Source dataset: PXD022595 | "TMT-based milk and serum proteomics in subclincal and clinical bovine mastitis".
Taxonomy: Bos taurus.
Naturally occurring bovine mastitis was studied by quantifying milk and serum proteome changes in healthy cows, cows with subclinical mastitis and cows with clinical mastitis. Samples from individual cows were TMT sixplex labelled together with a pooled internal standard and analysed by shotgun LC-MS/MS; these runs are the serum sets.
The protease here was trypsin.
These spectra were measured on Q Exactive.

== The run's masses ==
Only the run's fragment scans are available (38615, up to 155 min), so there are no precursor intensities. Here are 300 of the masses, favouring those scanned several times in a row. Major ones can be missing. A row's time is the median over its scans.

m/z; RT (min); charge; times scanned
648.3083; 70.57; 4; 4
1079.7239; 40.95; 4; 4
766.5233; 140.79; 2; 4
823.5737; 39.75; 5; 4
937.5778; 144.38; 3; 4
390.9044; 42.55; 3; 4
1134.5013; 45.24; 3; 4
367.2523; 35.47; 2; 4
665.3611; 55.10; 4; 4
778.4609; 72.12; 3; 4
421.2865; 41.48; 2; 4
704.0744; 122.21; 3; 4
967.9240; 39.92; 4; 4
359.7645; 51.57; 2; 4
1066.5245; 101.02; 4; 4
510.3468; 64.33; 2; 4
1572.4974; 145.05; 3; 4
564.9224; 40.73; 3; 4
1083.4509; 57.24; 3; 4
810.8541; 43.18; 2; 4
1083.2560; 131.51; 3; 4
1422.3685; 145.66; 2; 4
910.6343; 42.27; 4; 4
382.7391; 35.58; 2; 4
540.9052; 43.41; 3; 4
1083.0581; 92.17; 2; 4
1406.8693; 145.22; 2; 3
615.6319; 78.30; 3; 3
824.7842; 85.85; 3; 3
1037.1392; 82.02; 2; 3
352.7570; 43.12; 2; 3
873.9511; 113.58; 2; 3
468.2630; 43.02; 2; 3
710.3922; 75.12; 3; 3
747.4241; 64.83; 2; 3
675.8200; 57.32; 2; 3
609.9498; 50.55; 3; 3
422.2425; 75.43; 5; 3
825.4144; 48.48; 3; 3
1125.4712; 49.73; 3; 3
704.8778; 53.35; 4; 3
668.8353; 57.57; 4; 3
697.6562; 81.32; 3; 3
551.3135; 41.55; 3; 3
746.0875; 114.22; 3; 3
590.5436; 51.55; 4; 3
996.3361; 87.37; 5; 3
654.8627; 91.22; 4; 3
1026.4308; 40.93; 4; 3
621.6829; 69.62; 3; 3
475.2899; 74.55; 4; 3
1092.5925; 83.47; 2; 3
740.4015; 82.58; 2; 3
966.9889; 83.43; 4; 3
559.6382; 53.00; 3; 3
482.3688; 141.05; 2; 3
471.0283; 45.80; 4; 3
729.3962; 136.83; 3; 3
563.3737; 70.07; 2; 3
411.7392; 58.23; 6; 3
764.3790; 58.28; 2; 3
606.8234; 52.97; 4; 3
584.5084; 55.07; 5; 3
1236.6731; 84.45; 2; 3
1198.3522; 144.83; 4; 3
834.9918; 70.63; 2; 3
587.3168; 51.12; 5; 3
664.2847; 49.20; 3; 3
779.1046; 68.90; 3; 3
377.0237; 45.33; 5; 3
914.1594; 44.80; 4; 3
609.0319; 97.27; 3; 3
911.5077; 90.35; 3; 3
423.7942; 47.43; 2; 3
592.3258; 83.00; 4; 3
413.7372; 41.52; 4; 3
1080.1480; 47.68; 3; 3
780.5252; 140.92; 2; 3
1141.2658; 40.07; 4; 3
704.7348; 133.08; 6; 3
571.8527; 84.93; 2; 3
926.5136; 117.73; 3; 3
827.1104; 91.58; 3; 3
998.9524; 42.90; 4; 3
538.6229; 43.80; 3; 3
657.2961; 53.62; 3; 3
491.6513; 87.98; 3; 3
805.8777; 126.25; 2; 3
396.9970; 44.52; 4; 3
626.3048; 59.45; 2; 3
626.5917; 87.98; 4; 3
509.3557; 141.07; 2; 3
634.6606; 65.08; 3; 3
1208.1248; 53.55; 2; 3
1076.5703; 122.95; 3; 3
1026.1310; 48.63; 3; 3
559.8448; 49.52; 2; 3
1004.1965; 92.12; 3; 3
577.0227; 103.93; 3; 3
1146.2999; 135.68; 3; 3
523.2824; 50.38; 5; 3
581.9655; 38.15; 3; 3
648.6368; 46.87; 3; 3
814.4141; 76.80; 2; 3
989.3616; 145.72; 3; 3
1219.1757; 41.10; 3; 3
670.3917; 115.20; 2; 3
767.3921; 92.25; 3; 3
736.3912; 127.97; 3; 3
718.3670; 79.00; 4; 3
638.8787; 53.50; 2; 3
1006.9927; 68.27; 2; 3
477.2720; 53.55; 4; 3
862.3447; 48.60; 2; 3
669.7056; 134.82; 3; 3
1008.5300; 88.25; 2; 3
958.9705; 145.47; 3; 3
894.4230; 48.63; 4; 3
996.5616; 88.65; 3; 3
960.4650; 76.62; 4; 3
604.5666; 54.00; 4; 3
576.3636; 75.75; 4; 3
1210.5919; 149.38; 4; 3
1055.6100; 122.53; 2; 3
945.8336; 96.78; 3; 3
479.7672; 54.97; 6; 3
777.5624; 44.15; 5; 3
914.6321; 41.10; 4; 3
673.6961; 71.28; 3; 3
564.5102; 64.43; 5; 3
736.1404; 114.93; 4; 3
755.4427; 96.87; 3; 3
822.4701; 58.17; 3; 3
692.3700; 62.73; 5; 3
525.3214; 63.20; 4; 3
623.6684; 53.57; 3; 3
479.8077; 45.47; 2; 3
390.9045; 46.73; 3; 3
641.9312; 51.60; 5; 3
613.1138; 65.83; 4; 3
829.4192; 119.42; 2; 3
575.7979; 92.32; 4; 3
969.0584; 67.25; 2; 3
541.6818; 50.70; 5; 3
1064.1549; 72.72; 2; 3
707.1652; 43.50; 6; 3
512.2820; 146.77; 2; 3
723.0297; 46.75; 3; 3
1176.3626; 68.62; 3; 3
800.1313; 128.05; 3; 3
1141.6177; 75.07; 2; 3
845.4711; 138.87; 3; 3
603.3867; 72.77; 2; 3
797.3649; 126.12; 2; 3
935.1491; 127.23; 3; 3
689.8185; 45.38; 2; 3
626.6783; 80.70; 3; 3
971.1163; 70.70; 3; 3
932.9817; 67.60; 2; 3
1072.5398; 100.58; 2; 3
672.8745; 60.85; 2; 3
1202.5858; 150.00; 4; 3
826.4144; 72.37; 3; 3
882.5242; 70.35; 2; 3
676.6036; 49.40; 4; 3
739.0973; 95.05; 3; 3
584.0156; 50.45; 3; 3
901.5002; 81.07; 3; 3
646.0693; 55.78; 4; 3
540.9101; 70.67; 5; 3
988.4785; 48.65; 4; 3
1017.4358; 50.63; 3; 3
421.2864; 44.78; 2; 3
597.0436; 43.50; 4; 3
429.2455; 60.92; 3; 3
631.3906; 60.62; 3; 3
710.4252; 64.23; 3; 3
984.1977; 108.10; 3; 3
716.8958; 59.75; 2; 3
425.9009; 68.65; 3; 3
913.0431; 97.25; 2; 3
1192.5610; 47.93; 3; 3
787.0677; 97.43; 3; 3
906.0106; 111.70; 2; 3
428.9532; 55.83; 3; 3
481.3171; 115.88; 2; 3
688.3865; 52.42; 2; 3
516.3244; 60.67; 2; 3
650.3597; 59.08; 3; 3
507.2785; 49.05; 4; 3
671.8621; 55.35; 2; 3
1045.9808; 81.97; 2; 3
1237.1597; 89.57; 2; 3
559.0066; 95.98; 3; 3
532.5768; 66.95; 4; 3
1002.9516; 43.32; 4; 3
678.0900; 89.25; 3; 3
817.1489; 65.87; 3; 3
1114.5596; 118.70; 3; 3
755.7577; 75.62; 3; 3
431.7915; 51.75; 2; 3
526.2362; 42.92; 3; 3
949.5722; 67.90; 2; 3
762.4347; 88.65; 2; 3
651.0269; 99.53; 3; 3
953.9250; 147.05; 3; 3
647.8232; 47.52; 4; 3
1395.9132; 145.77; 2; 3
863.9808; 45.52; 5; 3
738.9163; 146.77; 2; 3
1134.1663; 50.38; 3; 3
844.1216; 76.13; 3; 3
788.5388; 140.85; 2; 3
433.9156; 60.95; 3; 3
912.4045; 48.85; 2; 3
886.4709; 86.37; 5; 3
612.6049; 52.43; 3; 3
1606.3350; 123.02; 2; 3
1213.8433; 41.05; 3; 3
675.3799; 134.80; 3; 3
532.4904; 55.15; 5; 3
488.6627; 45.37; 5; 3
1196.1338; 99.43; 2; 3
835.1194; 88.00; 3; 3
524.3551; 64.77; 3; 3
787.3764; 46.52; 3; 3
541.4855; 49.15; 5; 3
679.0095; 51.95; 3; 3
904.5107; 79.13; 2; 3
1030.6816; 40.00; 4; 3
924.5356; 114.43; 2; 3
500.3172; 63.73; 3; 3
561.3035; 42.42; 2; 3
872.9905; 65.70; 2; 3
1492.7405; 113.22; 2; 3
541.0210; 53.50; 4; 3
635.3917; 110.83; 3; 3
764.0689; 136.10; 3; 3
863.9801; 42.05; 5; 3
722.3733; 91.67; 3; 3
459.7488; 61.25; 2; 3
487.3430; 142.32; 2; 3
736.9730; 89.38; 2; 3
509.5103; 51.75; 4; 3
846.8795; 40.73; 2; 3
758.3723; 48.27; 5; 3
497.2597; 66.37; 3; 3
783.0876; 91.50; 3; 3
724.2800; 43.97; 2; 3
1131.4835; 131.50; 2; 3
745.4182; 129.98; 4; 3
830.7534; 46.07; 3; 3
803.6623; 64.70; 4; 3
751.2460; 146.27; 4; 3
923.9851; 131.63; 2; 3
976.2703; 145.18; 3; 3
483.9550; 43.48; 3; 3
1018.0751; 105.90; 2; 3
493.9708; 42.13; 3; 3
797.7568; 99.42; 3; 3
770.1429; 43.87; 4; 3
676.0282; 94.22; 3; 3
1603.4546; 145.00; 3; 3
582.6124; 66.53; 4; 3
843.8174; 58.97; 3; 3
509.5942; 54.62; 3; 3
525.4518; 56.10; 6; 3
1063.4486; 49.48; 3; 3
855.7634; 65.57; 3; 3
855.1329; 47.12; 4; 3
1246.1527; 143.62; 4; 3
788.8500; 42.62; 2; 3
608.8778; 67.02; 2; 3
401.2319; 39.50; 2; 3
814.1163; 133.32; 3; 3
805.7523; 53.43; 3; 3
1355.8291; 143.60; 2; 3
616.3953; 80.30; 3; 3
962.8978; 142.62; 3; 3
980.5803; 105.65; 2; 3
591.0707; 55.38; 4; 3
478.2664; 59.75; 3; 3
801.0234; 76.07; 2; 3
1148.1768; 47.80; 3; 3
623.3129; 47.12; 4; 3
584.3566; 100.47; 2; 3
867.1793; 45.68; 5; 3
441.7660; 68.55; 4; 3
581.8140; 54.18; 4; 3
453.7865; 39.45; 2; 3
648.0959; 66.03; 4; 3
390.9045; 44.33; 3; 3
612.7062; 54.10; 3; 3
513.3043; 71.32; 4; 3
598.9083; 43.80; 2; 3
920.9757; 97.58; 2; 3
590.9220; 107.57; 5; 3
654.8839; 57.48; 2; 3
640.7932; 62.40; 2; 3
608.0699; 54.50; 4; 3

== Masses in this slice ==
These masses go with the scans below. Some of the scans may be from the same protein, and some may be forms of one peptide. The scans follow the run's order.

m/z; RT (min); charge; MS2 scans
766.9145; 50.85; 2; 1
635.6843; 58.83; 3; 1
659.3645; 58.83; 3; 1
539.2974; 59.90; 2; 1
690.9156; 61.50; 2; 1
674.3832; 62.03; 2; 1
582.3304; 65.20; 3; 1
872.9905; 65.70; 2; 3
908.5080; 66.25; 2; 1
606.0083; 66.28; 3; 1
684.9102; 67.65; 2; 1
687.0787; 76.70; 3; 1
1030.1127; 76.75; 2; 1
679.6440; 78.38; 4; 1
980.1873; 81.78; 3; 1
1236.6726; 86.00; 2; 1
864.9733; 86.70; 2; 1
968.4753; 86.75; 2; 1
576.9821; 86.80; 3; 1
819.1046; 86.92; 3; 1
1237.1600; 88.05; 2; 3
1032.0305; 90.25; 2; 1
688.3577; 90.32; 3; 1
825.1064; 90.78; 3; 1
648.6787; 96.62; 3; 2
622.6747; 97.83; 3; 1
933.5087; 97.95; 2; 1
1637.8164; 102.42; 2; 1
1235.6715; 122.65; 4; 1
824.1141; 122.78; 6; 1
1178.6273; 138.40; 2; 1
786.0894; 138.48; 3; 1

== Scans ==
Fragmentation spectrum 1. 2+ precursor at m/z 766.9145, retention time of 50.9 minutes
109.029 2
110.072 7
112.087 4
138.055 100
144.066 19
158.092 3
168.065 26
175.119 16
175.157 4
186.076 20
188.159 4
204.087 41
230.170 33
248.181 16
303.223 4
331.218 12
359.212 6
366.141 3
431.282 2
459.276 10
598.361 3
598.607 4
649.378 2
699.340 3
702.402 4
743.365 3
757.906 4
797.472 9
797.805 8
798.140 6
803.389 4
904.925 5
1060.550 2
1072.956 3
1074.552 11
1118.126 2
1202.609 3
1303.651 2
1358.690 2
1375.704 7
Fragment ions: 175.12 [y1]; 1074.55 [y11]; 1202.61 [y12]; 331.22 [b1]; 459.28 [b2]; 1060.55 [b9]; 158.09 [y1-NH3]; 303.22 [a1]; 431.28 [a2]; 757.91 [p-H2O++]; 112.09 [immonium R-NH3]; 230.17 [cleaved tag]
Assignment: [TMT6plex]-TQPSSVSGSLGQR - moderate, 80%
From: IGL@ protein (IGL@, Q3T101), if the peptide is right

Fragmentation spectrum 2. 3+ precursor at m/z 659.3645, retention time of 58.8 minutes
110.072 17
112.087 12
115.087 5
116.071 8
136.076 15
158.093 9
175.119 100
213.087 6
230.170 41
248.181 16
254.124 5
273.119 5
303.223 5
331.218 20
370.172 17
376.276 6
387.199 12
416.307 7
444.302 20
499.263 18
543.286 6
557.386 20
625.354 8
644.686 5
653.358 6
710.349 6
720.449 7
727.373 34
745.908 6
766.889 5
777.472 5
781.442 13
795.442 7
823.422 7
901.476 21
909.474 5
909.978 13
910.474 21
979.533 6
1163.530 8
Fragment ions: 175.12 [y1]; 387.20 [y3]; 543.29 [y5]; 727.37 [y7]; 499.26 [y9++]; 710.35 [y13++]; 766.89 [y14++]; 331.22 [b1]; 444.30 [b2]; 557.39 [b3]; 720.45 [b4]; 777.47 [b5]; 625.35 [b9++]; 745.91 [b12++]; 795.44 [b13++]; 901.48 [b15++]; 158.09 [y1-NH3]; 273.12 [y2-NH3]; 370.17 [y3-NH3]; 303.22 [a1]; 416.31 [a2]; 653.36 [p-H2O+++]; 213.09 [internal PD]; 112.09 [immonium R-NH3]; 136.08 [immonium Y]; 230.17 [cleaved tag]
Assignment: [TMT6plex]-TIIYGTTNRPSGVPDR - very high, 99%
From: a variant or close relative of IGL@ protein (IGL@, Q3T101)

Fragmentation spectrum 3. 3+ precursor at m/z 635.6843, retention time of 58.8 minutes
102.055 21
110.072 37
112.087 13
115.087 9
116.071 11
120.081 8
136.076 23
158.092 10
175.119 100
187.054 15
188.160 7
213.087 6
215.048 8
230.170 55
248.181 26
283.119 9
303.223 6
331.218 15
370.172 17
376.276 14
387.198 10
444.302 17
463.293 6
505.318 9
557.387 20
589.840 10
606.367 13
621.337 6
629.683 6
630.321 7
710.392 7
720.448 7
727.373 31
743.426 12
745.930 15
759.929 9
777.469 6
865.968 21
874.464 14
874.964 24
Fragment ions: 175.12 [y1]; 387.20 [y3]; 630.32 [y6]; 727.37 [y7]; 331.22 [b1]; 444.30 [b2]; 557.39 [b3]; 720.45 [b4]; 777.47 [b5]; 589.84 [b9++]; 710.39 [b12++]; 759.93 [b13++]; 865.97 [b15++]; 158.09 [y1-NH3]; 370.17 [y3-NH3]; 303.22 [a1]; 629.68 [p-H2O+++]; 213.09 [internal PD]; 112.09 [immonium R-NH3]; 136.08 [immonium Y]; 230.17 [cleaved tag]
Assignment: [TMT6plex]-TIIYGSTGRPSGVPDR - very high, 99%
From: a variant or close relative of IGL@ protein (IGL@, Q3T101)

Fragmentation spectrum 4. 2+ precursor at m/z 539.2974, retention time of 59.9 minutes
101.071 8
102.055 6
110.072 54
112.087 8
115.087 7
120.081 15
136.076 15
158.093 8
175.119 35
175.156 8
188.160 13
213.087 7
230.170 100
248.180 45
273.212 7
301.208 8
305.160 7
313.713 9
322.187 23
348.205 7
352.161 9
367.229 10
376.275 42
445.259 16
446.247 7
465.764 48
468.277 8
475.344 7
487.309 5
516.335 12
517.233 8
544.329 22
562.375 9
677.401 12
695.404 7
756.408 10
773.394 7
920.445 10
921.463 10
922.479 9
Fragment ions: 322.19 [y2]; 301.21 [b1]; 445.26 [b3]; 544.33 [b4]; 756.41 [b6]; 305.16 [y2-NH3]; 273.21 [a1]; 516.34 [a4]; 112.09 [immonium R-NH3]; 120.08 [immonium F]; 230.17 [cleaved tag]
Assignment: [TMT6plex]-ASGVPDRF - high, 95%
From: IGL@ protein (IGL@, Q3T101)

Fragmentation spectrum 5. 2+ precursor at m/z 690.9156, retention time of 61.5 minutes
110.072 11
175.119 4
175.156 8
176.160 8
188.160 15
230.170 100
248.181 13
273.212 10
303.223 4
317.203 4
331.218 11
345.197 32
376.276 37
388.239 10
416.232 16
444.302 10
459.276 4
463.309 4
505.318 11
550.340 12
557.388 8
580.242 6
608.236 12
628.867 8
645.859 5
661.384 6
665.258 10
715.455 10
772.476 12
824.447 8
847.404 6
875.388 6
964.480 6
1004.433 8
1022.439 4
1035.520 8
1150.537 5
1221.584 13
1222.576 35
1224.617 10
Fragment ions: 376.28 [y1]; 661.38 [y4]; 824.45 [y5]; 331.22 [b1]; 444.30 [b2]; 557.39 [b3]; 303.22 [a1]; 230.17 [cleaved tag]
Assignment: [TMT6plex]-TLIYNGNK[TMT6plex] - very high, 99%
From: a variant or close relative of IGL@ protein (IGL@, Q3T101)

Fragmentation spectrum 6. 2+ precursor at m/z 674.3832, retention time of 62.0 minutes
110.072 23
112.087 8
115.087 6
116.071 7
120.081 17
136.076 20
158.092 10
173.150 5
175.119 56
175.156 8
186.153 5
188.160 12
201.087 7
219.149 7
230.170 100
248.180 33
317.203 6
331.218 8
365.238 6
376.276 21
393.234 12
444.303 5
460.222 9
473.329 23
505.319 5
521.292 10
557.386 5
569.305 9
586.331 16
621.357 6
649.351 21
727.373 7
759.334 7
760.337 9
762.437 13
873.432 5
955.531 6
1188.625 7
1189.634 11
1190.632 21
Fragment ions: 175.12 [y1]; 586.33 [y6]; 955.53 [y9]; 393.23 [b1]; 521.29 [b2]; 649.35 [b3]; 762.44 [b4]; 158.09 [y1-NH3]; 569.31 [y6-NH3]; 365.24 [a1]; 621.36 [a3]; 112.09 [immonium R-NH3]; 136.08 [immonium Y]; 230.17 [cleaved tag]
Assignment: [TMT6plex]-YQQIPGSGLR - very high, 99%
From: a variant or close relative of IGL@ protein (IGL@, Q3T101)

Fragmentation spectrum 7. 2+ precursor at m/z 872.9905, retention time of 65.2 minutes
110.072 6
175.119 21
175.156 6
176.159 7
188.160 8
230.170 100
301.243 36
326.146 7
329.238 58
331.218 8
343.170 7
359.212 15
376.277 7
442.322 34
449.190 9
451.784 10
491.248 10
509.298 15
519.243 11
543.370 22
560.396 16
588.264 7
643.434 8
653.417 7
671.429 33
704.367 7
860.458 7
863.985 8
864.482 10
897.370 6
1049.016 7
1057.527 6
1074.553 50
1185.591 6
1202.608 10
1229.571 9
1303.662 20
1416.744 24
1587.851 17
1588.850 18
Fragment ions: 175.12 [y1]; 704.37 [y7]; 1074.55 [y11]; 1202.61 [y12]; 1303.66 [y13]; 1416.74 [y14]; 329.24 [b1]; 442.32 [b2]; 543.37 [b3]; 671.43 [b4]; 343.17 [y3-NH3]; 1057.53 [y11-NH3]; 1185.59 [y12-NH3]; 653.42 [b4-H2O]; 301.24 [a1]; 643.43 [a4]; 863.99 [p-H2O++]; 864.48 [p-NH3++]; 230.17 [cleaved tag]
Assignment: [TMT6plex]-VLTQPSSVSGSLGQR - high, 90%
From: IGL@ protein (IGL@, Q3T101)

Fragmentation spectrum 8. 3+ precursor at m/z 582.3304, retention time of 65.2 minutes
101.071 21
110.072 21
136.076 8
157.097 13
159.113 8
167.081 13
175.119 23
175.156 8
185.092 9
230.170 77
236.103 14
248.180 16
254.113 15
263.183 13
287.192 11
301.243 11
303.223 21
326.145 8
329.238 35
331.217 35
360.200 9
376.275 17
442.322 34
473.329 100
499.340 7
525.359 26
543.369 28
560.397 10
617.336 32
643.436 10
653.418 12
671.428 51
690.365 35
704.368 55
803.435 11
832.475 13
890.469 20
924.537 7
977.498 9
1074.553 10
Same neutral mass as scan 7, at another charge and at about the same time. The peaks in common include scan 7's b1, b2, b3, b4, y1, y7 and y11.
Fragment ions: 175.12 [y1]; 360.20 [y3]; 617.34 [y6]; 704.37 [y7]; 803.44 [y8]; 890.47 [y9]; 977.50 [y10]; 1074.55 [y11]; 329.24 [b1]; 442.32 [b2]; 543.37 [b3]; 671.43 [b4]; 525.36 [b3-H2O]; 653.42 [b4-H2O]; 924.54 [b7-H2O]; 301.24 [a1]; 643.44 [a4]; 157.10 [internal PS-CO]; 167.08 [internal PS-H2O]; 185.09 [internal PS]; 101.07 [immonium Q]; 230.17 [cleaved tag]
Assignment: [TMT6plex]-VLTQPSSVSGSLGQR - very high, 99%
From: IGL@ protein (IGL@, Q3T101)

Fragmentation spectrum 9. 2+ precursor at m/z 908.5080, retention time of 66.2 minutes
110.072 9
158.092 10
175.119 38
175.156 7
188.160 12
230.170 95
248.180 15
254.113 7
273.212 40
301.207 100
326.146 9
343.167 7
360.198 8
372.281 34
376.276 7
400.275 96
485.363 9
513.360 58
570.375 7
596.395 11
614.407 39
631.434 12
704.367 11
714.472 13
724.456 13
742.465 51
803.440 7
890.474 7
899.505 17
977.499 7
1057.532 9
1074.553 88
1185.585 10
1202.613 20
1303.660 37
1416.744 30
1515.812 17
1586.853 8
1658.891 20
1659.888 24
Compared with scan 8, the neutral mass is about 71.03 Da heavier. The peaks in common include scan 8's y1, y3, y7, y8, y9, y10 and y11. Moved by the same mass: scan 8's b1 to 400.28 (b2 here), b2 to 513.36 (b3 here), b3 to 614.41 (b4 here), b4 to 742.47 (b5 here).
Fragment ions: 175.12 [y1]; 360.20 [y3]; 704.37 [y7]; 803.44 [y8]; 890.47 [y9]; 977.50 [y10]; 1074.55 [y11]; 1202.61 [y12]; 1303.66 [y13]; 1416.74 [y14]; 1515.81 [y15]; 301.21 [b1]; 400.28 [b2]; 513.36 [b3]; 614.41 [b4]; 742.47 [b5]; 158.09 [y1-NH3]; 1057.53 [y11-NH3]; 1185.59 [y12-NH3]; 596.40 [b4-H2O]; 724.46 [b5-H2O]; 273.21 [a1]; 372.28 [a2]; 485.36 [a3]; 714.47 [a5]; 899.51 [p-H2O++]; 230.17 [cleaved tag]
Assignment: [TMT6plex]-AVLTQPSSVSGSLGQR - very high, 99%
From: IGL@ protein (IGL@, Q3T101)

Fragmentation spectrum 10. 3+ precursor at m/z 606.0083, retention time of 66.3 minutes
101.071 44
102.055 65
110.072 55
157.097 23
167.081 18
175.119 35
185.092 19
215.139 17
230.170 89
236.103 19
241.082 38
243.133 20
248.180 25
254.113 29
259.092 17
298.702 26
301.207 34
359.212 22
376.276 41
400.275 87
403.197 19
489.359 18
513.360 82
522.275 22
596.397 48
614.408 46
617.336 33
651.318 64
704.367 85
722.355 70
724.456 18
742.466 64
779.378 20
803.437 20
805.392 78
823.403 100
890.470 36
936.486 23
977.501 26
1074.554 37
Same neutral mass as scan 9, in a different charge state and at about the same time. Recurring here: scan 9's b4, b5, y1, y7, y8, y9, y10 and y11.
Fragment ions: 175.12 [y1]; 617.34 [y6]; 704.37 [y7]; 803.44 [y8]; 890.47 [y9]; 977.50 [y10]; 1074.55 [y11]; 301.21 [b1]; 400.28 [b2]; 513.36 [b3]; 614.41 [b4]; 742.47 [b5]; 596.40 [b4-H2O]; 724.46 [b5-H2O]; 101.07 [immonium Q]; 230.17 [cleaved tag]
Assignment: [TMT6plex]-AVLTQPSSVSGSLGQR - very high, 99%
From: IGL@ protein (IGL@, Q3T101)

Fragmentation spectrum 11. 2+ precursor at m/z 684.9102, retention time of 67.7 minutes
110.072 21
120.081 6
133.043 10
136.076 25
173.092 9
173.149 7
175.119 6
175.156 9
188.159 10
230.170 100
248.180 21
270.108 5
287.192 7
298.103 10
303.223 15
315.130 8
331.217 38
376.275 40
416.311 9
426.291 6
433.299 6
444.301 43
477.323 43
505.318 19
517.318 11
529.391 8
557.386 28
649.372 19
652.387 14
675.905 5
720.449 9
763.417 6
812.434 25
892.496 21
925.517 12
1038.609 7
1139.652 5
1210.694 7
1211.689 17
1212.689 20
Fragment ions: 376.28 [y1]; 477.32 [y2]; 649.37 [y4]; 812.43 [y5]; 925.52 [y6]; 1038.61 [y7]; 331.22 [b1]; 444.30 [b2]; 557.39 [b3]; 720.45 [b4]; 892.50 [b6]; 426.29 [b2-H2O]; 303.22 [a1]; 416.31 [a2]; 529.39 [a3]; 675.91 [p-H2O++]; 136.08 [immonium Y]; 230.17 [cleaved tag]
Assignment: [TMT6plex]-TLIYGDTK[TMT6plex] - very high, 99%
From: a variant or close relative of IGL@ protein (IGL@, Q3T101)

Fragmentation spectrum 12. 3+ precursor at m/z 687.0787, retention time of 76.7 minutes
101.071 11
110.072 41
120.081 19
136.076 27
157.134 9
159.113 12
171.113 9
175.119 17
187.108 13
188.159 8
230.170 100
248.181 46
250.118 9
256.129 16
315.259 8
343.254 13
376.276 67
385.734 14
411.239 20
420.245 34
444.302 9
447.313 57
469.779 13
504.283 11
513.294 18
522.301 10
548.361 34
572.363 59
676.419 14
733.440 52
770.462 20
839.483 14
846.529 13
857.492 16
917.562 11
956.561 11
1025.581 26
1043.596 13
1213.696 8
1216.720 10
Fragment ions: 376.28 [y1]; 447.31 [y2]; 548.36 [y3]; 676.42 [y4]; 733.44 [y5]; 846.53 [y6]; 917.56 [y7]; 343.25 [b1]; 444.30 [b2]; 572.36 [b3]; 770.46 [b5]; 857.49 [b6]; 956.56 [b7]; 1043.60 [b8]; 1213.70 [b10]; 839.48 [b6-H2O]; 1025.58 [b8-H2O]; 315.26 [a1]; 159.11 [internal SV-CO]; 171.11 [internal VA]; 187.11 [internal SV]; 101.07 [immonium Q]; 230.17 [cleaved tag]
Assignment: [TMT6plex]-LTQPTSVSVALGQTAK[TMT6plex] - very high, 99%
From: a variant or close relative of IGL@ protein (IGL@, Q3T101)

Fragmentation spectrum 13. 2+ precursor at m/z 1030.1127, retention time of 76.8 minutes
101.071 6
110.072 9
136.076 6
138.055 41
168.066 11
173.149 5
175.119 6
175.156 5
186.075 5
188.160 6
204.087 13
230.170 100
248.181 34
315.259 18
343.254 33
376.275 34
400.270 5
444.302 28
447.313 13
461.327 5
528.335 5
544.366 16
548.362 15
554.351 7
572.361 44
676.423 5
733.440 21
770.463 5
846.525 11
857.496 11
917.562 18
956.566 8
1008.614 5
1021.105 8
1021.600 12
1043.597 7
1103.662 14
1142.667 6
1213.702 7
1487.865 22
The same neutral mass as scan 12, at another charge and at about the same time. Recurring here: scan 12's b10, y1, y2, y3, y4, y5, y6 and y7.
Fragment ions: 376.28 [y1]; 447.31 [y2]; 548.36 [y3]; 676.42 [y4]; 733.44 [y5]; 846.53 [y6]; 917.56 [y7]; 1103.66 [y9]; 1487.87 [y13]; 343.25 [b1]; 444.30 [b2]; 572.36 [b3]; 770.46 [b5]; 857.50 [b6]; 956.57 [b7]; 1043.60 [b8]; 1142.67 [b9]; 1213.70 [b10]; 554.35 [b3-H2O]; 315.26 [a1]; 544.37 [a3]; 1021.11 [p-H2O++]; 1021.60 [p-NH3++]; 101.07 [immonium Q]; 230.17 [cleaved tag]
Assignment: [TMT6plex]-LTQPTSVSVALGQTAK[TMT6plex] - very high, 99%
From: a variant or close relative of IGL@ protein (IGL@, Q3T101)

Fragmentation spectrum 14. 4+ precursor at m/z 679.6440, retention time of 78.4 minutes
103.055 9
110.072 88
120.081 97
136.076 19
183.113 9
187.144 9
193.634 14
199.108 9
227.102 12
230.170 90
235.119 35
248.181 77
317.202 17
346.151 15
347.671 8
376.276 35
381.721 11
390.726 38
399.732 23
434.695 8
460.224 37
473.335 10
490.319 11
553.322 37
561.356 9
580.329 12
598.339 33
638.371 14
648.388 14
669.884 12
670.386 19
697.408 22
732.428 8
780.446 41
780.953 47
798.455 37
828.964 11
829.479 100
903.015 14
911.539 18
Fragment ions: 376.28 [y1]; 490.32 [y2]; 561.36 [y3]; 648.39 [y4]; 732.43 [y9++]; 780.95 [y10++]; 829.48 [y11++]; 553.32 [y11+++]; 903.02 [y12++]; 317.20 [b1]; 598.34 [b4]; 697.41 [b5]; 798.46 [b6]; 911.54 [b7]; 580.33 [b4-H2O]; 780.45 [b6-H2O]; 120.08 [immonium F]; 230.17 [cleaved tag]
Assignment: [TMT6plex]-SPPSVTLFPPSK[TMT6plex]EELSANK[TMT6plex] - very high, 99%
From: a variant or close relative of IGL@ protein (IGL@, Q3T101)

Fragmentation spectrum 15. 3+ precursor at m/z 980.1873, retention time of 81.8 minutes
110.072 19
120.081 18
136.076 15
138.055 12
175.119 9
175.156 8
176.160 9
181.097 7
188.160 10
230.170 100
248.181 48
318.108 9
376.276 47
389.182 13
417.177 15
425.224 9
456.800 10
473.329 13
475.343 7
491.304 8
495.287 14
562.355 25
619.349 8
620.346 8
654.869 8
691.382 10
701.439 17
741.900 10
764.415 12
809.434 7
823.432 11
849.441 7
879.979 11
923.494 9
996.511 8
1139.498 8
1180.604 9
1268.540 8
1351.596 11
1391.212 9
Fragment ions: 376.28 [y1]; 562.36 [y2]; 764.42 [y4]; 1180.60 [y8]; 619.35 [b7++]; 654.87 [b8++]; 741.90 [b10++]; 823.43 [b11++]; 879.98 [b12++]; 923.49 [b13++]; 136.08 [immonium Y]; 230.17 [cleaved tag]
Assignment: [TMT6plex]-QSNSK[TMT6plex]YAASSYLSLTDSDWK[TMT6plex] - high, 90%
From: a variant or close relative of IGL@ protein (IGL@, Q3T101)

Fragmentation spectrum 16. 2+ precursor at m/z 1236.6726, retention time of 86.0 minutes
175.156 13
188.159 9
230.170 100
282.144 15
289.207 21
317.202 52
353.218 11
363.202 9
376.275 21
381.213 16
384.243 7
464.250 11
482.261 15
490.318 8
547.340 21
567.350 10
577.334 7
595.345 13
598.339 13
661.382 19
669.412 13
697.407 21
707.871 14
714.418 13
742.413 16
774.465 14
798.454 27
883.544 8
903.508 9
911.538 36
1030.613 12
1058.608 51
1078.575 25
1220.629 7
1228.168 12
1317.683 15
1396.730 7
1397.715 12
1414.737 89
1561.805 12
Fragment ions: 376.28 [y1]; 490.32 [y2]; 547.34 [y3]; 661.38 [y4]; 774.47 [y5]; 903.51 [y6]; 1220.63 [y9]; 1317.68 [y10]; 1414.74 [y11]; 707.87 [y11++]; 1561.81 [y12]; 1078.58 [y18++]; 317.20 [b1]; 598.34 [b4]; 697.41 [b5]; 798.45 [b6]; 911.54 [b7]; 1058.61 [b8]; 1396.73 [y11-H2O]; 1397.72 [y11-NH3]; 289.21 [a1]; 669.41 [a5]; 883.54 [a7]; 1030.61 [a8]; 1228.17 [p-NH3++]; 282.14 [internal PPS]; 381.21 [internal PPSV]; 482.26 [internal PPSVT]; 595.35 [internal PPSVTL]; 230.17 [cleaved tag]
Assignment: [TMT6plex]-SPPSVTLFPPSTEELNGNK[TMT6plex] - very high, 99%
From: IGL@ protein (IGL@, Q3T101)

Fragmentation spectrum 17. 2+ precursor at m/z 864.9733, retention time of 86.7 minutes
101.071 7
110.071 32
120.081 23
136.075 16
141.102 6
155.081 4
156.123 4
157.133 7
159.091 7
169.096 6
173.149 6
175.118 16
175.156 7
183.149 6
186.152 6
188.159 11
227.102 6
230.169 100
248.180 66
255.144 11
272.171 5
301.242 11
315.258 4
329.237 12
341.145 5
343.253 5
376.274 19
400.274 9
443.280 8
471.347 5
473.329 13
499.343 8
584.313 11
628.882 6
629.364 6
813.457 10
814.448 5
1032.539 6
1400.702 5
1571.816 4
Fragment ions: 175.12 [y1]; 272.17 [y2]; 584.31 [y6]; 1400.70 [y12]; 329.24 [b1]; 443.28 [b2]; 629.36 [b3]; 1032.54 [b6]; 255.14 [y2-NH3]; 301.24 [a1]; 101.07 [immonium Q]; 120.08 [immonium F]; 159.09 [immonium W]; 230.17 [cleaved tag]
Assignment: [TMT6plex]-VNWFQQIPGSAPR - very high, 99%
From: a variant or close relative of IGL@ protein (IGL@, Q3T101)

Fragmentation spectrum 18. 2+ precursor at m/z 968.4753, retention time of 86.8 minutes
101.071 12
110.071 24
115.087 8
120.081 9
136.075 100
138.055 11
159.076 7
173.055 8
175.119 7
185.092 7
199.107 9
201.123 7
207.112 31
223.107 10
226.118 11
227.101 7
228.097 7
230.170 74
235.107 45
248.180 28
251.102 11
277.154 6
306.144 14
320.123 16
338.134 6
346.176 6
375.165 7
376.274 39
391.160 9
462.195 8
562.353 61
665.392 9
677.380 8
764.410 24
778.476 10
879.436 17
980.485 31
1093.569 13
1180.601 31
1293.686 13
Against scan 15, this peptide measures about 1002.60 Da lighter. Shared peaks include that scan's y1, y2, y4 and y8.
Fragment ions: 376.27 [y1]; 562.35 [y2]; 677.38 [y3]; 764.41 [y4]; 879.44 [y5]; 980.49 [y6]; 1093.57 [y7]; 1180.60 [y8]; 1293.69 [y9]; 235.11 [b2]; 306.14 [b3]; 375.17 [b4-H2O]; 462.20 [b5-H2O]; 207.11 [a2]; 159.08 [internal AS]; 201.12 [internal LS]; 223.11 [internal SY-CO]; 251.10 [internal SY]; 277.15 [internal YL]; 320.12 [internal SSY-H2O]; 338.13 [internal SSY]; 136.08 [immonium Y]; 230.17 [cleaved tag]
Assignment: YAASSYLSLTDSDWK[TMT6plex] - very high, 99%
From: a variant or close relative of IGL@ protein (IGL@, Q3T101)

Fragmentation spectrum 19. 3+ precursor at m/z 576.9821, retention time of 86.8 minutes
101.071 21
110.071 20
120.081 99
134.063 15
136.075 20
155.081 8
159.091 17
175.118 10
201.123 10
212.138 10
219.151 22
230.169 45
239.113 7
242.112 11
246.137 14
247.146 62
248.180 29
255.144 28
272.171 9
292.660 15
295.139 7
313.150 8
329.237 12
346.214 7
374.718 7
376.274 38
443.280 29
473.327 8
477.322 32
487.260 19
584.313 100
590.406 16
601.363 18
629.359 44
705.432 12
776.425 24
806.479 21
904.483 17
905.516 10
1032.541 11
The same neutral mass as scan 17, at another charge and at about the same time. The peaks in common include that scan's b1, b2, b3, b6, y1, y2 and y6.
Fragment ions: 175.12 [y1]; 272.17 [y2]; 487.26 [y5]; 584.31 [y6]; 292.66 [y6++]; 329.24 [b1]; 443.28 [b2]; 629.36 [b3]; 776.43 [b4]; 904.48 [b5]; 1032.54 [b6]; 255.14 [y2-NH3]; 601.36 [a3]; 155.08 [internal PG]; 242.11 [internal PGS]; 313.15 [internal PGSA]; 101.07 [immonium Q]; 120.08 [immonium F]; 159.09 [immonium W]; 230.17 [cleaved tag]
Assignment: [TMT6plex]-VNWFQQIPGSAPR - very high, 99%
From: a variant or close relative of IGL@ protein (IGL@, Q3T101)

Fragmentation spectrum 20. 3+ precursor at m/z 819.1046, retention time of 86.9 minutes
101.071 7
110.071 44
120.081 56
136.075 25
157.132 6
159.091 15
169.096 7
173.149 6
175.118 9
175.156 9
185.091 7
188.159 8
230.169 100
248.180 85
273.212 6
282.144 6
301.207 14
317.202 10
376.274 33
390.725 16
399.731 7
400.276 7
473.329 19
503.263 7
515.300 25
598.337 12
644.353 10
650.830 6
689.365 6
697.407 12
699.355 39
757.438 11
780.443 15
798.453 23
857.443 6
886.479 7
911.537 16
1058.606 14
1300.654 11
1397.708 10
Fragment ions: 376.27 [y1]; 644.35 [y4]; 757.44 [y5]; 886.48 [y6]; 1300.65 [y10]; 650.83 [y10++]; 1397.71 [y11]; 699.36 [y11++]; 317.20 [b1]; 598.34 [b4]; 697.41 [b5]; 798.45 [b6]; 911.54 [b7]; 1058.61 [b8]; 780.44 [b6-H2O]; 282.14 [internal PPS]; 120.08 [immonium F]; 230.17 [cleaved tag]
Assignment: [TMT6plex]-SPPSVTLFPPSTEELN[Ammonia-loss]GNK[TMT6plex] - very low, 35% or [TMT6plex]-SPPSVTLFPPSTEELNGN[Ammonia-loss]K[TMT6plex] - very low, 35%
From: IGL@ protein (IGL@, Q3T101), if the peptide is right

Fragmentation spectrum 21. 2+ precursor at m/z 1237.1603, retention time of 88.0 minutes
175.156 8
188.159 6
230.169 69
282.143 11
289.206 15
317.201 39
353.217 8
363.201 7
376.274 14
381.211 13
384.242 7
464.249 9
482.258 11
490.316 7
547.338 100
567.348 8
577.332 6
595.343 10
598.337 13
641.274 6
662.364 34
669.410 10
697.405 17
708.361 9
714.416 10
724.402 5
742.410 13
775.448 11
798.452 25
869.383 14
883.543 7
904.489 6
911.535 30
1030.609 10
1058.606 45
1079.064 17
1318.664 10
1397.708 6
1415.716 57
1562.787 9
Compared with scan 16, this peptide measures about 0.98 Da heavier. Recurring here: scan 16's b4, b5, b6, b7, b8, y1, y2 and y3. Moved by the same mass: that scan's y4 to 662.36, y5 to 775.45, y6 to 904.49, y10 to 1318.66, y11 to 1415.72.
Fragment ions: 376.27 [y1]; 490.32 [y2]; 547.34 [y3]; 662.36 [y4]; 775.45 [y5]; 904.49 [y6]; 1318.66 [y10]; 1415.72 [y11]; 708.36 [y11++]; 1562.79 [y12]; 1079.06 [y18++]; 317.20 [b1]; 598.34 [b4]; 697.41 [b5]; 798.45 [b6]; 911.54 [b7]; 1058.61 [b8]; 1397.71 [y11-H2O]; 289.21 [a1]; 669.41 [a5]; 883.54 [a7]; 1030.61 [a8]; 282.14 [internal PPS]; 381.21 [internal PPSV]; 482.26 [internal PPSVT]; 595.34 [internal PPSVTL]; 641.27 [internal PPSTEE]; 230.17 [cleaved tag]
Assignment: [TMT6plex]-SPPSVTLFPPSTEELN[Deamidated]GNK[TMT6plex] - very high, 99%
From: IGL@ protein (IGL@, Q3T101)

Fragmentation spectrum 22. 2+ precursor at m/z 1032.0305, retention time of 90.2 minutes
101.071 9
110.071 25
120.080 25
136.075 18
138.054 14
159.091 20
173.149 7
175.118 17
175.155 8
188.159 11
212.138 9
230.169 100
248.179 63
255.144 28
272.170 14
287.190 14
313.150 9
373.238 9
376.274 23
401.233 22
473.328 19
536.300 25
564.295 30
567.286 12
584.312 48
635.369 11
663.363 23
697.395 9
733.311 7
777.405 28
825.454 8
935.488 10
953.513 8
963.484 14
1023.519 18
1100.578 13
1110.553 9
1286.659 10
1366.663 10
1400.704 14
Relative to scan 17, this peptide measures about 334.11 Da heavier. Recurring here: scan 17's y1, y2, y6 and y12. Shifted by that mass: scan 17's b1 to 663.36 (b4 here), b2 to 777.41 (b5 here), b3 to 963.48 (b6 here), b6 to 1366.66 (b9 here).
Fragment ions: 175.12 [y1]; 272.17 [y2]; 584.31 [y6]; 697.40 [y7]; 825.45 [y8]; 953.51 [y9]; 1100.58 [y10]; 1286.66 [y11]; 1400.70 [y12]; 287.19 [b1]; 401.23 [b2]; 564.30 [b3]; 663.36 [b4]; 777.41 [b5]; 963.48 [b6]; 1110.55 [b7]; 1366.66 [b9]; 255.14 [y2-NH3]; 567.29 [y6-NH3]; 373.24 [a2]; 536.30 [a3]; 635.37 [a4]; 935.49 [a6]; 1023.52 [p-NH3++]; 313.15 [internal PGSA]; 101.07 [immonium Q]; 120.08 [immonium F]; 136.08 [immonium Y]; 159.09 [immonium W]; 230.17 [cleaved tag]
Assignment: [TMT6plex]-GNYVNWFQQIPGSAPR - high, 90%
From: a variant or close relative of IGL@ protein (IGL@, Q3T101)

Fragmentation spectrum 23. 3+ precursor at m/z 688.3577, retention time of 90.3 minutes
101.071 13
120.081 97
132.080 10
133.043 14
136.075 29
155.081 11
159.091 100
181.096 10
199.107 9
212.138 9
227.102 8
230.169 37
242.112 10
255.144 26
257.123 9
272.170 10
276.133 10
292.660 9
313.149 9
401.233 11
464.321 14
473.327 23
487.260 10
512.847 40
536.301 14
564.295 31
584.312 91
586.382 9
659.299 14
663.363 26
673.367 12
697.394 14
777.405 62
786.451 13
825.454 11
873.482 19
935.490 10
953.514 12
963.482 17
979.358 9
Same neutral mass as scan 22, at another charge and at about the same time. Shared peaks include scan 22's b4, b5, b6, y2, y6, y7, y8 and y9.
Fragment ions: 272.17 [y2]; 487.26 [y5]; 584.31 [y6]; 292.66 [y6++]; 697.39 [y7]; 825.45 [y8]; 953.51 [y9]; 401.23 [b2]; 564.30 [b3]; 663.36 [b4]; 777.41 [b5]; 963.48 [b6]; 255.14 [y2-NH3]; 536.30 [a3]; 935.49 [a6]; 155.08 [internal PG]; 242.11 [internal PGS]; 257.12 [internal QQ]; 276.13 [internal FQ]; 313.15 [internal PGSA]; 101.07 [immonium Q]; 120.08 [immonium F]; 136.08 [immonium Y]; 159.09 [immonium W]; 230.17 [cleaved tag]
Assignment: [TMT6plex]-GNYVNWFQQIPGSAPR - very high, 99%
From: a variant or close relative of IGL@ protein (IGL@, Q3T101)

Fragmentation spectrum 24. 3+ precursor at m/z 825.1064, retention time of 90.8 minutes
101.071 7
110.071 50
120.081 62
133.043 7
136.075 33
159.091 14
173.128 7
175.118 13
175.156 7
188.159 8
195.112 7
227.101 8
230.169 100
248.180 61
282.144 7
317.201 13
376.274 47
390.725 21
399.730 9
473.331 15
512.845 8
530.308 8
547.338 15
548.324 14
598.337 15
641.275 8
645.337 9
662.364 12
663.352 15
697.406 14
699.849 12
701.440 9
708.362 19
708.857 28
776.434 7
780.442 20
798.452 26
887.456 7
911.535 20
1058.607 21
Same neutral mass as scan 21, at another charge, but 3 min later. The peaks in common include scan 21's b5, b6, b7, b8, y1, y3, y4 and y11++.
Fragment ions: 376.27 [y1]; 547.34 [y3]; 662.36 [y4]; 708.36 [y11++]; 317.20 [b1]; 598.34 [b4]; 697.41 [b5]; 798.45 [b6]; 911.54 [b7]; 1058.61 [b8]; 530.31 [y3-NH3]; 645.34 [y4-NH3]; 887.46 [y6-NH3]; 699.85 [y11-NH3++]; 780.44 [b6-H2O]; 195.11 [internal PP]; 282.14 [internal PPS]; 641.28 [internal PPSTEE]; 120.08 [immonium F]; 230.17 [cleaved tag]; 708.86 [y11++ 13C]
Assignment: [TMT6plex]-SPPSVTLFPPSTEELN[Deamidated]GNK[TMT6plex] - moderate, 75% or [TMT6plex]-SPPSVTLFPPSTEELNGN[Deamidated]K[TMT6plex] - very low, 25%
From: IGL@ protein (IGL@, Q3T101)

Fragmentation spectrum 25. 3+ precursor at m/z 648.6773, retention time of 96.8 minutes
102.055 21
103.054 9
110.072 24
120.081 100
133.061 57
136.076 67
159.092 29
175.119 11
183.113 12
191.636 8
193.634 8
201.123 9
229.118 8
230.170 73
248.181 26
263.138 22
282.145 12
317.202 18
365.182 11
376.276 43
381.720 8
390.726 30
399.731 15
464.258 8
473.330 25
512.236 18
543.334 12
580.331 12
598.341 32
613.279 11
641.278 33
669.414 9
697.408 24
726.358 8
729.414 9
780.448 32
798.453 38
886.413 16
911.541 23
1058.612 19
Relative to scan 16, the neutral mass is about 528.32 Da lighter. Recurring here: scan 16's b1, b4, b5, b6, b7 and b8. Shifted by that mass: that scan's y4 to 133.06 (y1 here), y11 to 886.41 (y8 here).
Fragment ions: 133.06 [y1]; 886.41 [y8]; 317.20 [b1]; 598.34 [b4]; 697.41 [b5]; 798.45 [b6]; 911.54 [b7]; 1058.61 [b8]; 229.12 [y2-NH3]; 580.33 [b4-H2O]; 780.45 [b6-H2O]; 669.41 [a5]; 282.15 [internal PPS]; 512.24 [internal PPSTE]; 641.28 [internal PPSTEE]; 102.06 [immonium E]; 120.08 [immonium F]; 230.17 [cleaved tag]
Assignment: [TMT6plex]-SPPSVTLFPPSTEELN - high, 90%
From: IGL@ protein (IGL@, Q3T101)

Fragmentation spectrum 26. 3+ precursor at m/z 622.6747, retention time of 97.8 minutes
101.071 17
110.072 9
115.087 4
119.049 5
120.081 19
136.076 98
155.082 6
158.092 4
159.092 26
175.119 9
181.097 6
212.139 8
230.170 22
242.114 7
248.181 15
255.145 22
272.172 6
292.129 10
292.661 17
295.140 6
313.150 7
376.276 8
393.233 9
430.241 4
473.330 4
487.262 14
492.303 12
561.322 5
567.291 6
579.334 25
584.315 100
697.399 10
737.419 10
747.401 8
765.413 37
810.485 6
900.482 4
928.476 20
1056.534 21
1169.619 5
Fragment ions: 175.12 [y1]; 272.17 [y2]; 430.24 [y4]; 487.26 [y5]; 584.32 [y6]; 292.66 [y6++]; 697.40 [y7]; 810.49 [y8]; 393.23 [b1]; 492.30 [b2]; 579.33 [b3]; 765.41 [b4]; 928.48 [b5]; 1056.53 [b6]; 1169.62 [b7]; 158.09 [y1-NH3]; 255.15 [y2-NH3]; 567.29 [y6-NH3]; 561.32 [b3-H2O]; 747.40 [b4-H2O]; 737.42 [a4]; 900.48 [a5]; 155.08 [internal PG]; 242.11 [internal PGS]; 292.13 [internal YQ]; 313.15 [internal PGSA]; 101.07 [immonium Q]; 136.08 [immonium Y]; 159.09 [immonium W]; 230.17 [cleaved tag]
Assignment: [TMT6plex]-YVSWYQLIPGSAPR - very high, 99%
From: IGL@ protein (IGL@, Q3T101)

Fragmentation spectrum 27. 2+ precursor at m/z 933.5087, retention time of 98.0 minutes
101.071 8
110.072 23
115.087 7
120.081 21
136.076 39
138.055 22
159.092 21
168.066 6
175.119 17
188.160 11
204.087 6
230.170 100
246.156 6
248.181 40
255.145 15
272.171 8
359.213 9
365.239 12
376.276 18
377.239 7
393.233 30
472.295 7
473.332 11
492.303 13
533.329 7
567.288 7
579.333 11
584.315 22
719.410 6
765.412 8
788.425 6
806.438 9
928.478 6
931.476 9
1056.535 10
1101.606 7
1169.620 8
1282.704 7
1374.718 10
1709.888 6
Same neutral mass as scan 26, at another charge and at about the same time. Recurring here: scan 26's b3, b4, b5, b6, b7, y1, y2 and y6.
Fragment ions: 175.12 [y1]; 272.17 [y2]; 584.32 [y6]; 1101.61 [y10]; 1374.72 [y12]; 393.23 [b1]; 492.30 [b2]; 579.33 [b3]; 765.41 [b4]; 928.48 [b5]; 1056.54 [b6]; 1169.62 [b7]; 1282.70 [b8]; 255.15 [y2-NH3]; 567.29 [y6-NH3]; 365.24 [a1]; 101.07 [immonium Q]; 136.08 [immonium Y]; 159.09 [immonium W]; 230.17 [cleaved tag]
Assignment: [TMT6plex]-YVSWYQLIPGSAPR - very high, 99%
From: IGL@ protein (IGL@, Q3T101)

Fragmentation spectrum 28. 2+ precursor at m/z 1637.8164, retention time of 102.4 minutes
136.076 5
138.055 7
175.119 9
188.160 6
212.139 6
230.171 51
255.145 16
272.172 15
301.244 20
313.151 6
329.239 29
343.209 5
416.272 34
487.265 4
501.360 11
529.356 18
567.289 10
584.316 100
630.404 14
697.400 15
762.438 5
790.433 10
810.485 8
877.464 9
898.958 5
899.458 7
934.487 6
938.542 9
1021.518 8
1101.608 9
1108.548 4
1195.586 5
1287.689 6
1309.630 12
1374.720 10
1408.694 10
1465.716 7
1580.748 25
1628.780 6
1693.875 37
Fragment ions: 175.12 [y1]; 272.17 [y2]; 343.21 [y3]; 487.27 [y5]; 584.32 [y6]; 697.40 [y7]; 810.49 [y8]; 938.54 [y9]; 1101.61 [y10]; 1287.69 [y11]; 1374.72 [y12]; 1693.88 [y15]; 329.24 [b1]; 416.27 [b2]; 529.36 [b3]; 630.40 [b4]; 790.43 [b5]; 877.46 [b6]; 934.49 [b7]; 1021.52 [b8]; 1108.55 [b9]; 1195.59 [b10]; 1309.63 [b11]; 1408.69 [b12]; 1465.72 [b13]; 1580.75 [b14]; 255.15 [y2-NH3]; 567.29 [y6-NH3]; 301.24 [a1]; 501.36 [a3]; 762.44 [a5]; 313.15 [internal PGSA]; 136.08 [immonium Y]; 230.17 [cleaved tag]
Assignment: [TMT6plex]-VSITC[Carbamidomethyl]SGSSSNVGN[Deamidated]GYVSWYQLIPGSAPR isolated at M+1 - high, 90%
From: IGL@ protein (IGL@, Q3T101)

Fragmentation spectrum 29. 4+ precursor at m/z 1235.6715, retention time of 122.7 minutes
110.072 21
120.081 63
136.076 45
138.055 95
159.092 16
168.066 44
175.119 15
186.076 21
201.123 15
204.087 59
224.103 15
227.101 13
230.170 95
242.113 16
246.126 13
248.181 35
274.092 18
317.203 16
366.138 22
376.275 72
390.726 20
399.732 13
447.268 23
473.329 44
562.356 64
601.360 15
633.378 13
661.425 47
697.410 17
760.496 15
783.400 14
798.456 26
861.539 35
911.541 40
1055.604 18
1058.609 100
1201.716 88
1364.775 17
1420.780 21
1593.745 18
Fragment ions: 376.28 [y1]; 562.36 [y2]; 661.43 [y3]; 760.50 [y4]; 861.54 [y5]; 1201.72 [y9]; 601.36 [y9++]; 1364.78 [y10]; 317.20 [b1]; 697.41 [b5]; 798.46 [b6]; 911.54 [b7]; 1058.61 [b8]; 201.12 [internal VT]; 224.10 [internal PGS-H2O]; 242.11 [internal PGS]; 120.08 [immonium F]; 136.08 [immonium Y]; 159.09 [immonium W]; 230.17 [cleaved tag]
Assignment: [TMT6plex]-SPPSVTLFPPSTEELNGNK[TMT6plex]ATLVC[Carbamidomethyl]LISDFYPGSVTVVWK[TMT6plex] isolated at M+2 - low, 45% or [TMT6plex]-SPPSVTLFPPSTEELN[Deamidated]GNK[TMT6plex]ATLVC[Carbamidomethyl]LISDFYPGSVTVVWK[TMT6plex] isolated at M+1 - low, 40% or [TMT6plex]-SPPSVTLFPPSTEELNGN[Deamidated]K[TMT6plex]ATLVC[Carbamidomethyl]LISDFYPGSVTVVWK[TMT6plex] isolated at M+1 - very low, 5%
From: IGL@ protein (IGL@, Q3T101)

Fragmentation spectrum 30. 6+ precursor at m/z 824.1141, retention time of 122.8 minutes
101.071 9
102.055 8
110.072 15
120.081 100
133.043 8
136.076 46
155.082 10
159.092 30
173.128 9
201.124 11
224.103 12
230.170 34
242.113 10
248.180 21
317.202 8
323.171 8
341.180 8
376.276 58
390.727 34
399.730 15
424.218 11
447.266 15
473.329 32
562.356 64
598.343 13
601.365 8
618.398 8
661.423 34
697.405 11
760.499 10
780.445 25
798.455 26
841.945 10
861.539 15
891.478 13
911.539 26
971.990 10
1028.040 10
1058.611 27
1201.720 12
Fragment ions: 376.28 [y1]; 562.36 [y2]; 661.42 [y3]; 760.50 [y4]; 861.54 [y5]; 1201.72 [y9]; 601.37 [y9++]; 317.20 [b1]; 598.34 [b4]; 697.41 [b5]; 798.46 [b6]; 911.54 [b7]; 1058.61 [b8]; 780.45 [b6-H2O]; 155.08 [internal PG]; 173.13 [internal VT-CO]; 201.12 [internal VT]; 224.10 [internal PGS-H2O]; 242.11 [internal PGS]; 341.18 [internal PGSV]; 102.06 [immonium E]; 120.08 [immonium F]; 133.04 [immonium C(cam)]; 136.08 [immonium Y]; 159.09 [immonium W]; 230.17 [cleaved tag]
Assignment: [TMT6plex]-SPPSVTLFPPSTEELN[Deamidated]GNK[TMT6plex]ATLVC[Carbamidomethyl]LISDFYPGSVTVVWK[TMT6plex] isolated at M+1 - moderate, 65% or [TMT6plex]-SPPSVTLFPPSTEELNGN[Deamidated]K[TMT6plex]ATLVC[Carbamidomethyl]LISDFYPGSVTVVWK[TMT6plex] isolated at M+1 - very low, 10% or [TMT6plex]-SPPSVTLFPPSTEELNGNK[TMT6plex]ATLVC[Carbamidomethyl]LISDFYPGSVTVVWK[TMT6plex] isolated at M+2 - very low, 10%
From: IGL@ protein (IGL@, Q3T101)

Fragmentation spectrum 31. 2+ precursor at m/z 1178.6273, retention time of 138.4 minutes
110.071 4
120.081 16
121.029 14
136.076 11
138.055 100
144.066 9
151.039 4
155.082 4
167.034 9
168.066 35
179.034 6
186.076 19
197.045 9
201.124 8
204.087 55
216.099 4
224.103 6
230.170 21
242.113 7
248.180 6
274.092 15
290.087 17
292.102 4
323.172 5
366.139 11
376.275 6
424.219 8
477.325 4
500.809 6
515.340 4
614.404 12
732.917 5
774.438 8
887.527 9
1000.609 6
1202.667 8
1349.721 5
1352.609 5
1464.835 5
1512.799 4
Fragment ions: 515.34 [b3]; 614.40 [b4]; 774.44 [b5]; 887.53 [b6]; 1000.61 [b7]; 1202.67 [b9]; 1512.80 [b11]; 120.08 [immonium F]; 136.08 [immonium Y]; 230.17 [cleaved tag]
Assignment: [TMT6plex]-ATLVC[Carbamidomethyl]LISDFYPGSVTVVW - high, 90%
From: IGL@ protein (IGL@, Q3T101)

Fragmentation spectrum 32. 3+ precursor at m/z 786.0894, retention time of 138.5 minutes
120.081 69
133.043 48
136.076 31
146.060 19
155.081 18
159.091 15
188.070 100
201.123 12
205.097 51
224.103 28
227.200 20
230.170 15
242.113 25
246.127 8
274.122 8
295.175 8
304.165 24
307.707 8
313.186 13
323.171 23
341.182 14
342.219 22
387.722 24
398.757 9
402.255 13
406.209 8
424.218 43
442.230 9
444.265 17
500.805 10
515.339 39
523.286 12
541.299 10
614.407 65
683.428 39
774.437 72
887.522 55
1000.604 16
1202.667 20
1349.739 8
The same neutral mass as scan 31, in a different charge state and at about the same time. Recurring here: that scan's b3, b4, b5, b6, b7 and b9.
Fragment ions: 205.10 [y1]; 304.17 [y2]; 402.26 [b2]; 515.34 [b3]; 614.41 [b4]; 774.44 [b5]; 887.52 [b6]; 1000.60 [b7]; 1202.67 [b9]; 1349.74 [b10]; 155.08 [internal PG]; 201.12 [internal IS]; 224.10 [internal PGS-H2O]; 242.11 [internal PGS]; 246.13 [internal C[Carbamidomethyl]L-CO]; 274.12 [internal C[Carbamidomethyl]L]; 341.18 [internal PGSV]; 442.23 [internal PGSVT]; 541.30 [internal PGSVTV]; 120.08 [immonium F]; 133.04 [immonium C(cam)]; 136.08 [immonium Y]; 159.09 [immonium W]; 230.17 [cleaved tag]
Assignment: [TMT6plex]-ATLVC[Carbamidomethyl]LISDFYPGSVTVVW - very high, 99%
From: IGL@ protein (IGL@, Q3T101)

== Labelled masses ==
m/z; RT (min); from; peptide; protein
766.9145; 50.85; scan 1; [TMT6plex]-TQPSSVSGSLGQR (uncertain); IGL@, if the peptide is right
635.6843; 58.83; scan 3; [TMT6plex]-TIIYGSTGRPSGVPDR; a variant or close relative of IGL@
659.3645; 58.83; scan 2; [TMT6plex]-TIIYGTTNRPSGVPDR; a variant or close relative of IGL@
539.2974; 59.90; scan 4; [TMT6plex]-ASGVPDRF; IGL@
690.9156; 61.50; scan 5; [TMT6plex]-TLIYNGNK[TMT6plex]; a variant or close relative of IGL@
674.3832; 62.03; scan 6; [TMT6plex]-YQQIPGSGLR; a variant or close relative of IGL@
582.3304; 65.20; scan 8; [TMT6plex]-VLTQPSSVSGSLGQR; IGL@
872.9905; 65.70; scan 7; [TMT6plex]-VLTQPSSVSGSLGQR; IGL@
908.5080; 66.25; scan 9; [TMT6plex]-AVLTQPSSVSGSLGQR; IGL@
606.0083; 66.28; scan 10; [TMT6plex]-AVLTQPSSVSGSLGQR; IGL@
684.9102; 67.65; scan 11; [TMT6plex]-TLIYGDTK[TMT6plex]; a variant or close relative of IGL@
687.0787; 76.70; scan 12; [TMT6plex]-LTQPTSVSVALGQTAK[TMT6plex]; a variant or close relative of IGL@
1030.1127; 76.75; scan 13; [TMT6plex]-LTQPTSVSVALGQTAK[TMT6plex]; a variant or close relative of IGL@
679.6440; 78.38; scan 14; [TMT6plex]-SPPSVTLFPPSK[TMT6plex]EELSANK[TMT6plex]; a variant or close relative of IGL@
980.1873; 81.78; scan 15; [TMT6plex]-QSNSK[TMT6plex]YAASSYLSLTDSDWK[TMT6plex]; a variant or close relative of IGL@
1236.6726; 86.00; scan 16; [TMT6plex]-SPPSVTLFPPSTEELNGNK[TMT6plex]; IGL@
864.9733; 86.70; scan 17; [TMT6plex]-VNWFQQIPGSAPR; a variant or close relative of IGL@
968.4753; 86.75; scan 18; YAASSYLSLTDSDWK[TMT6plex]; a variant or close relative of IGL@
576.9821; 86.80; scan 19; [TMT6plex]-VNWFQQIPGSAPR; a variant or close relative of IGL@
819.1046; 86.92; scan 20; [TMT6plex]-SPPSVTLFPPSTEELN[Ammonia-loss]GNK[TMT6plex] (only a guess); IGL@, if the peptide is right
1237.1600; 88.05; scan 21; [TMT6plex]-SPPSVTLFPPSTEELN[Deamidated]GNK[TMT6plex]; IGL@
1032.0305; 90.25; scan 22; [TMT6plex]-GNYVNWFQQIPGSAPR; a variant or close relative of IGL@
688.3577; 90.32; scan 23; [TMT6plex]-GNYVNWFQQIPGSAPR; a variant or close relative of IGL@
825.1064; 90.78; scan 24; [TMT6plex]-SPPSVTLFPPSTEELN[Deamidated]GNK[TMT6plex] (site uncertain); IGL@
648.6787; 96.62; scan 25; [TMT6plex]-SPPSVTLFPPSTEELN; IGL@
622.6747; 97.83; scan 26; [TMT6plex]-YVSWYQLIPGSAPR; IGL@
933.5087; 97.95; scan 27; [TMT6plex]-YVSWYQLIPGSAPR; IGL@
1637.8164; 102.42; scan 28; [TMT6plex]-VSITC[Carbamidomethyl]SGSSSNVGN[Deamidated]GYVSWYQLIPGSAPR isolated at M+1; IGL@
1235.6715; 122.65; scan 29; [TMT6plex]-SPPSVTLFPPSTEELNGNK[TMT6plex]ATLVC[Carbamidomethyl]LISDFYPGSVTVVWK[TMT6plex] isolated at M+2 (uncertain); IGL@
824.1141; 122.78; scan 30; [TMT6plex]-SPPSVTLFPPSTEELN[Deamidated]GNK[TMT6plex]ATLVC[Carbamidomethyl]LISDFYPGSVTVVWK[TMT6plex] isolated at M+1 (uncertain); IGL@
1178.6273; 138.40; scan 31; [TMT6plex]-ATLVC[Carbamidomethyl]LISDFYPGSVTVVW; IGL@
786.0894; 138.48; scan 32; [TMT6plex]-ATLVC[Carbamidomethyl]LISDFYPGSVTVVW; IGL@

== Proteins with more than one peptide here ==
- Scans 2, 3, 4, 5, 6, 7, 8, 9, 10, 11, 12, 13, 14, 15, 16, 17, 18, 19, 21, 22, 23, 24, 25, 26, 27, 28, 29, 30, 31 and 32: 20 peptides of IGL@ protein (IGL@, Q3T101) or of its close relatives. Scans 1 and 20 may belong here too.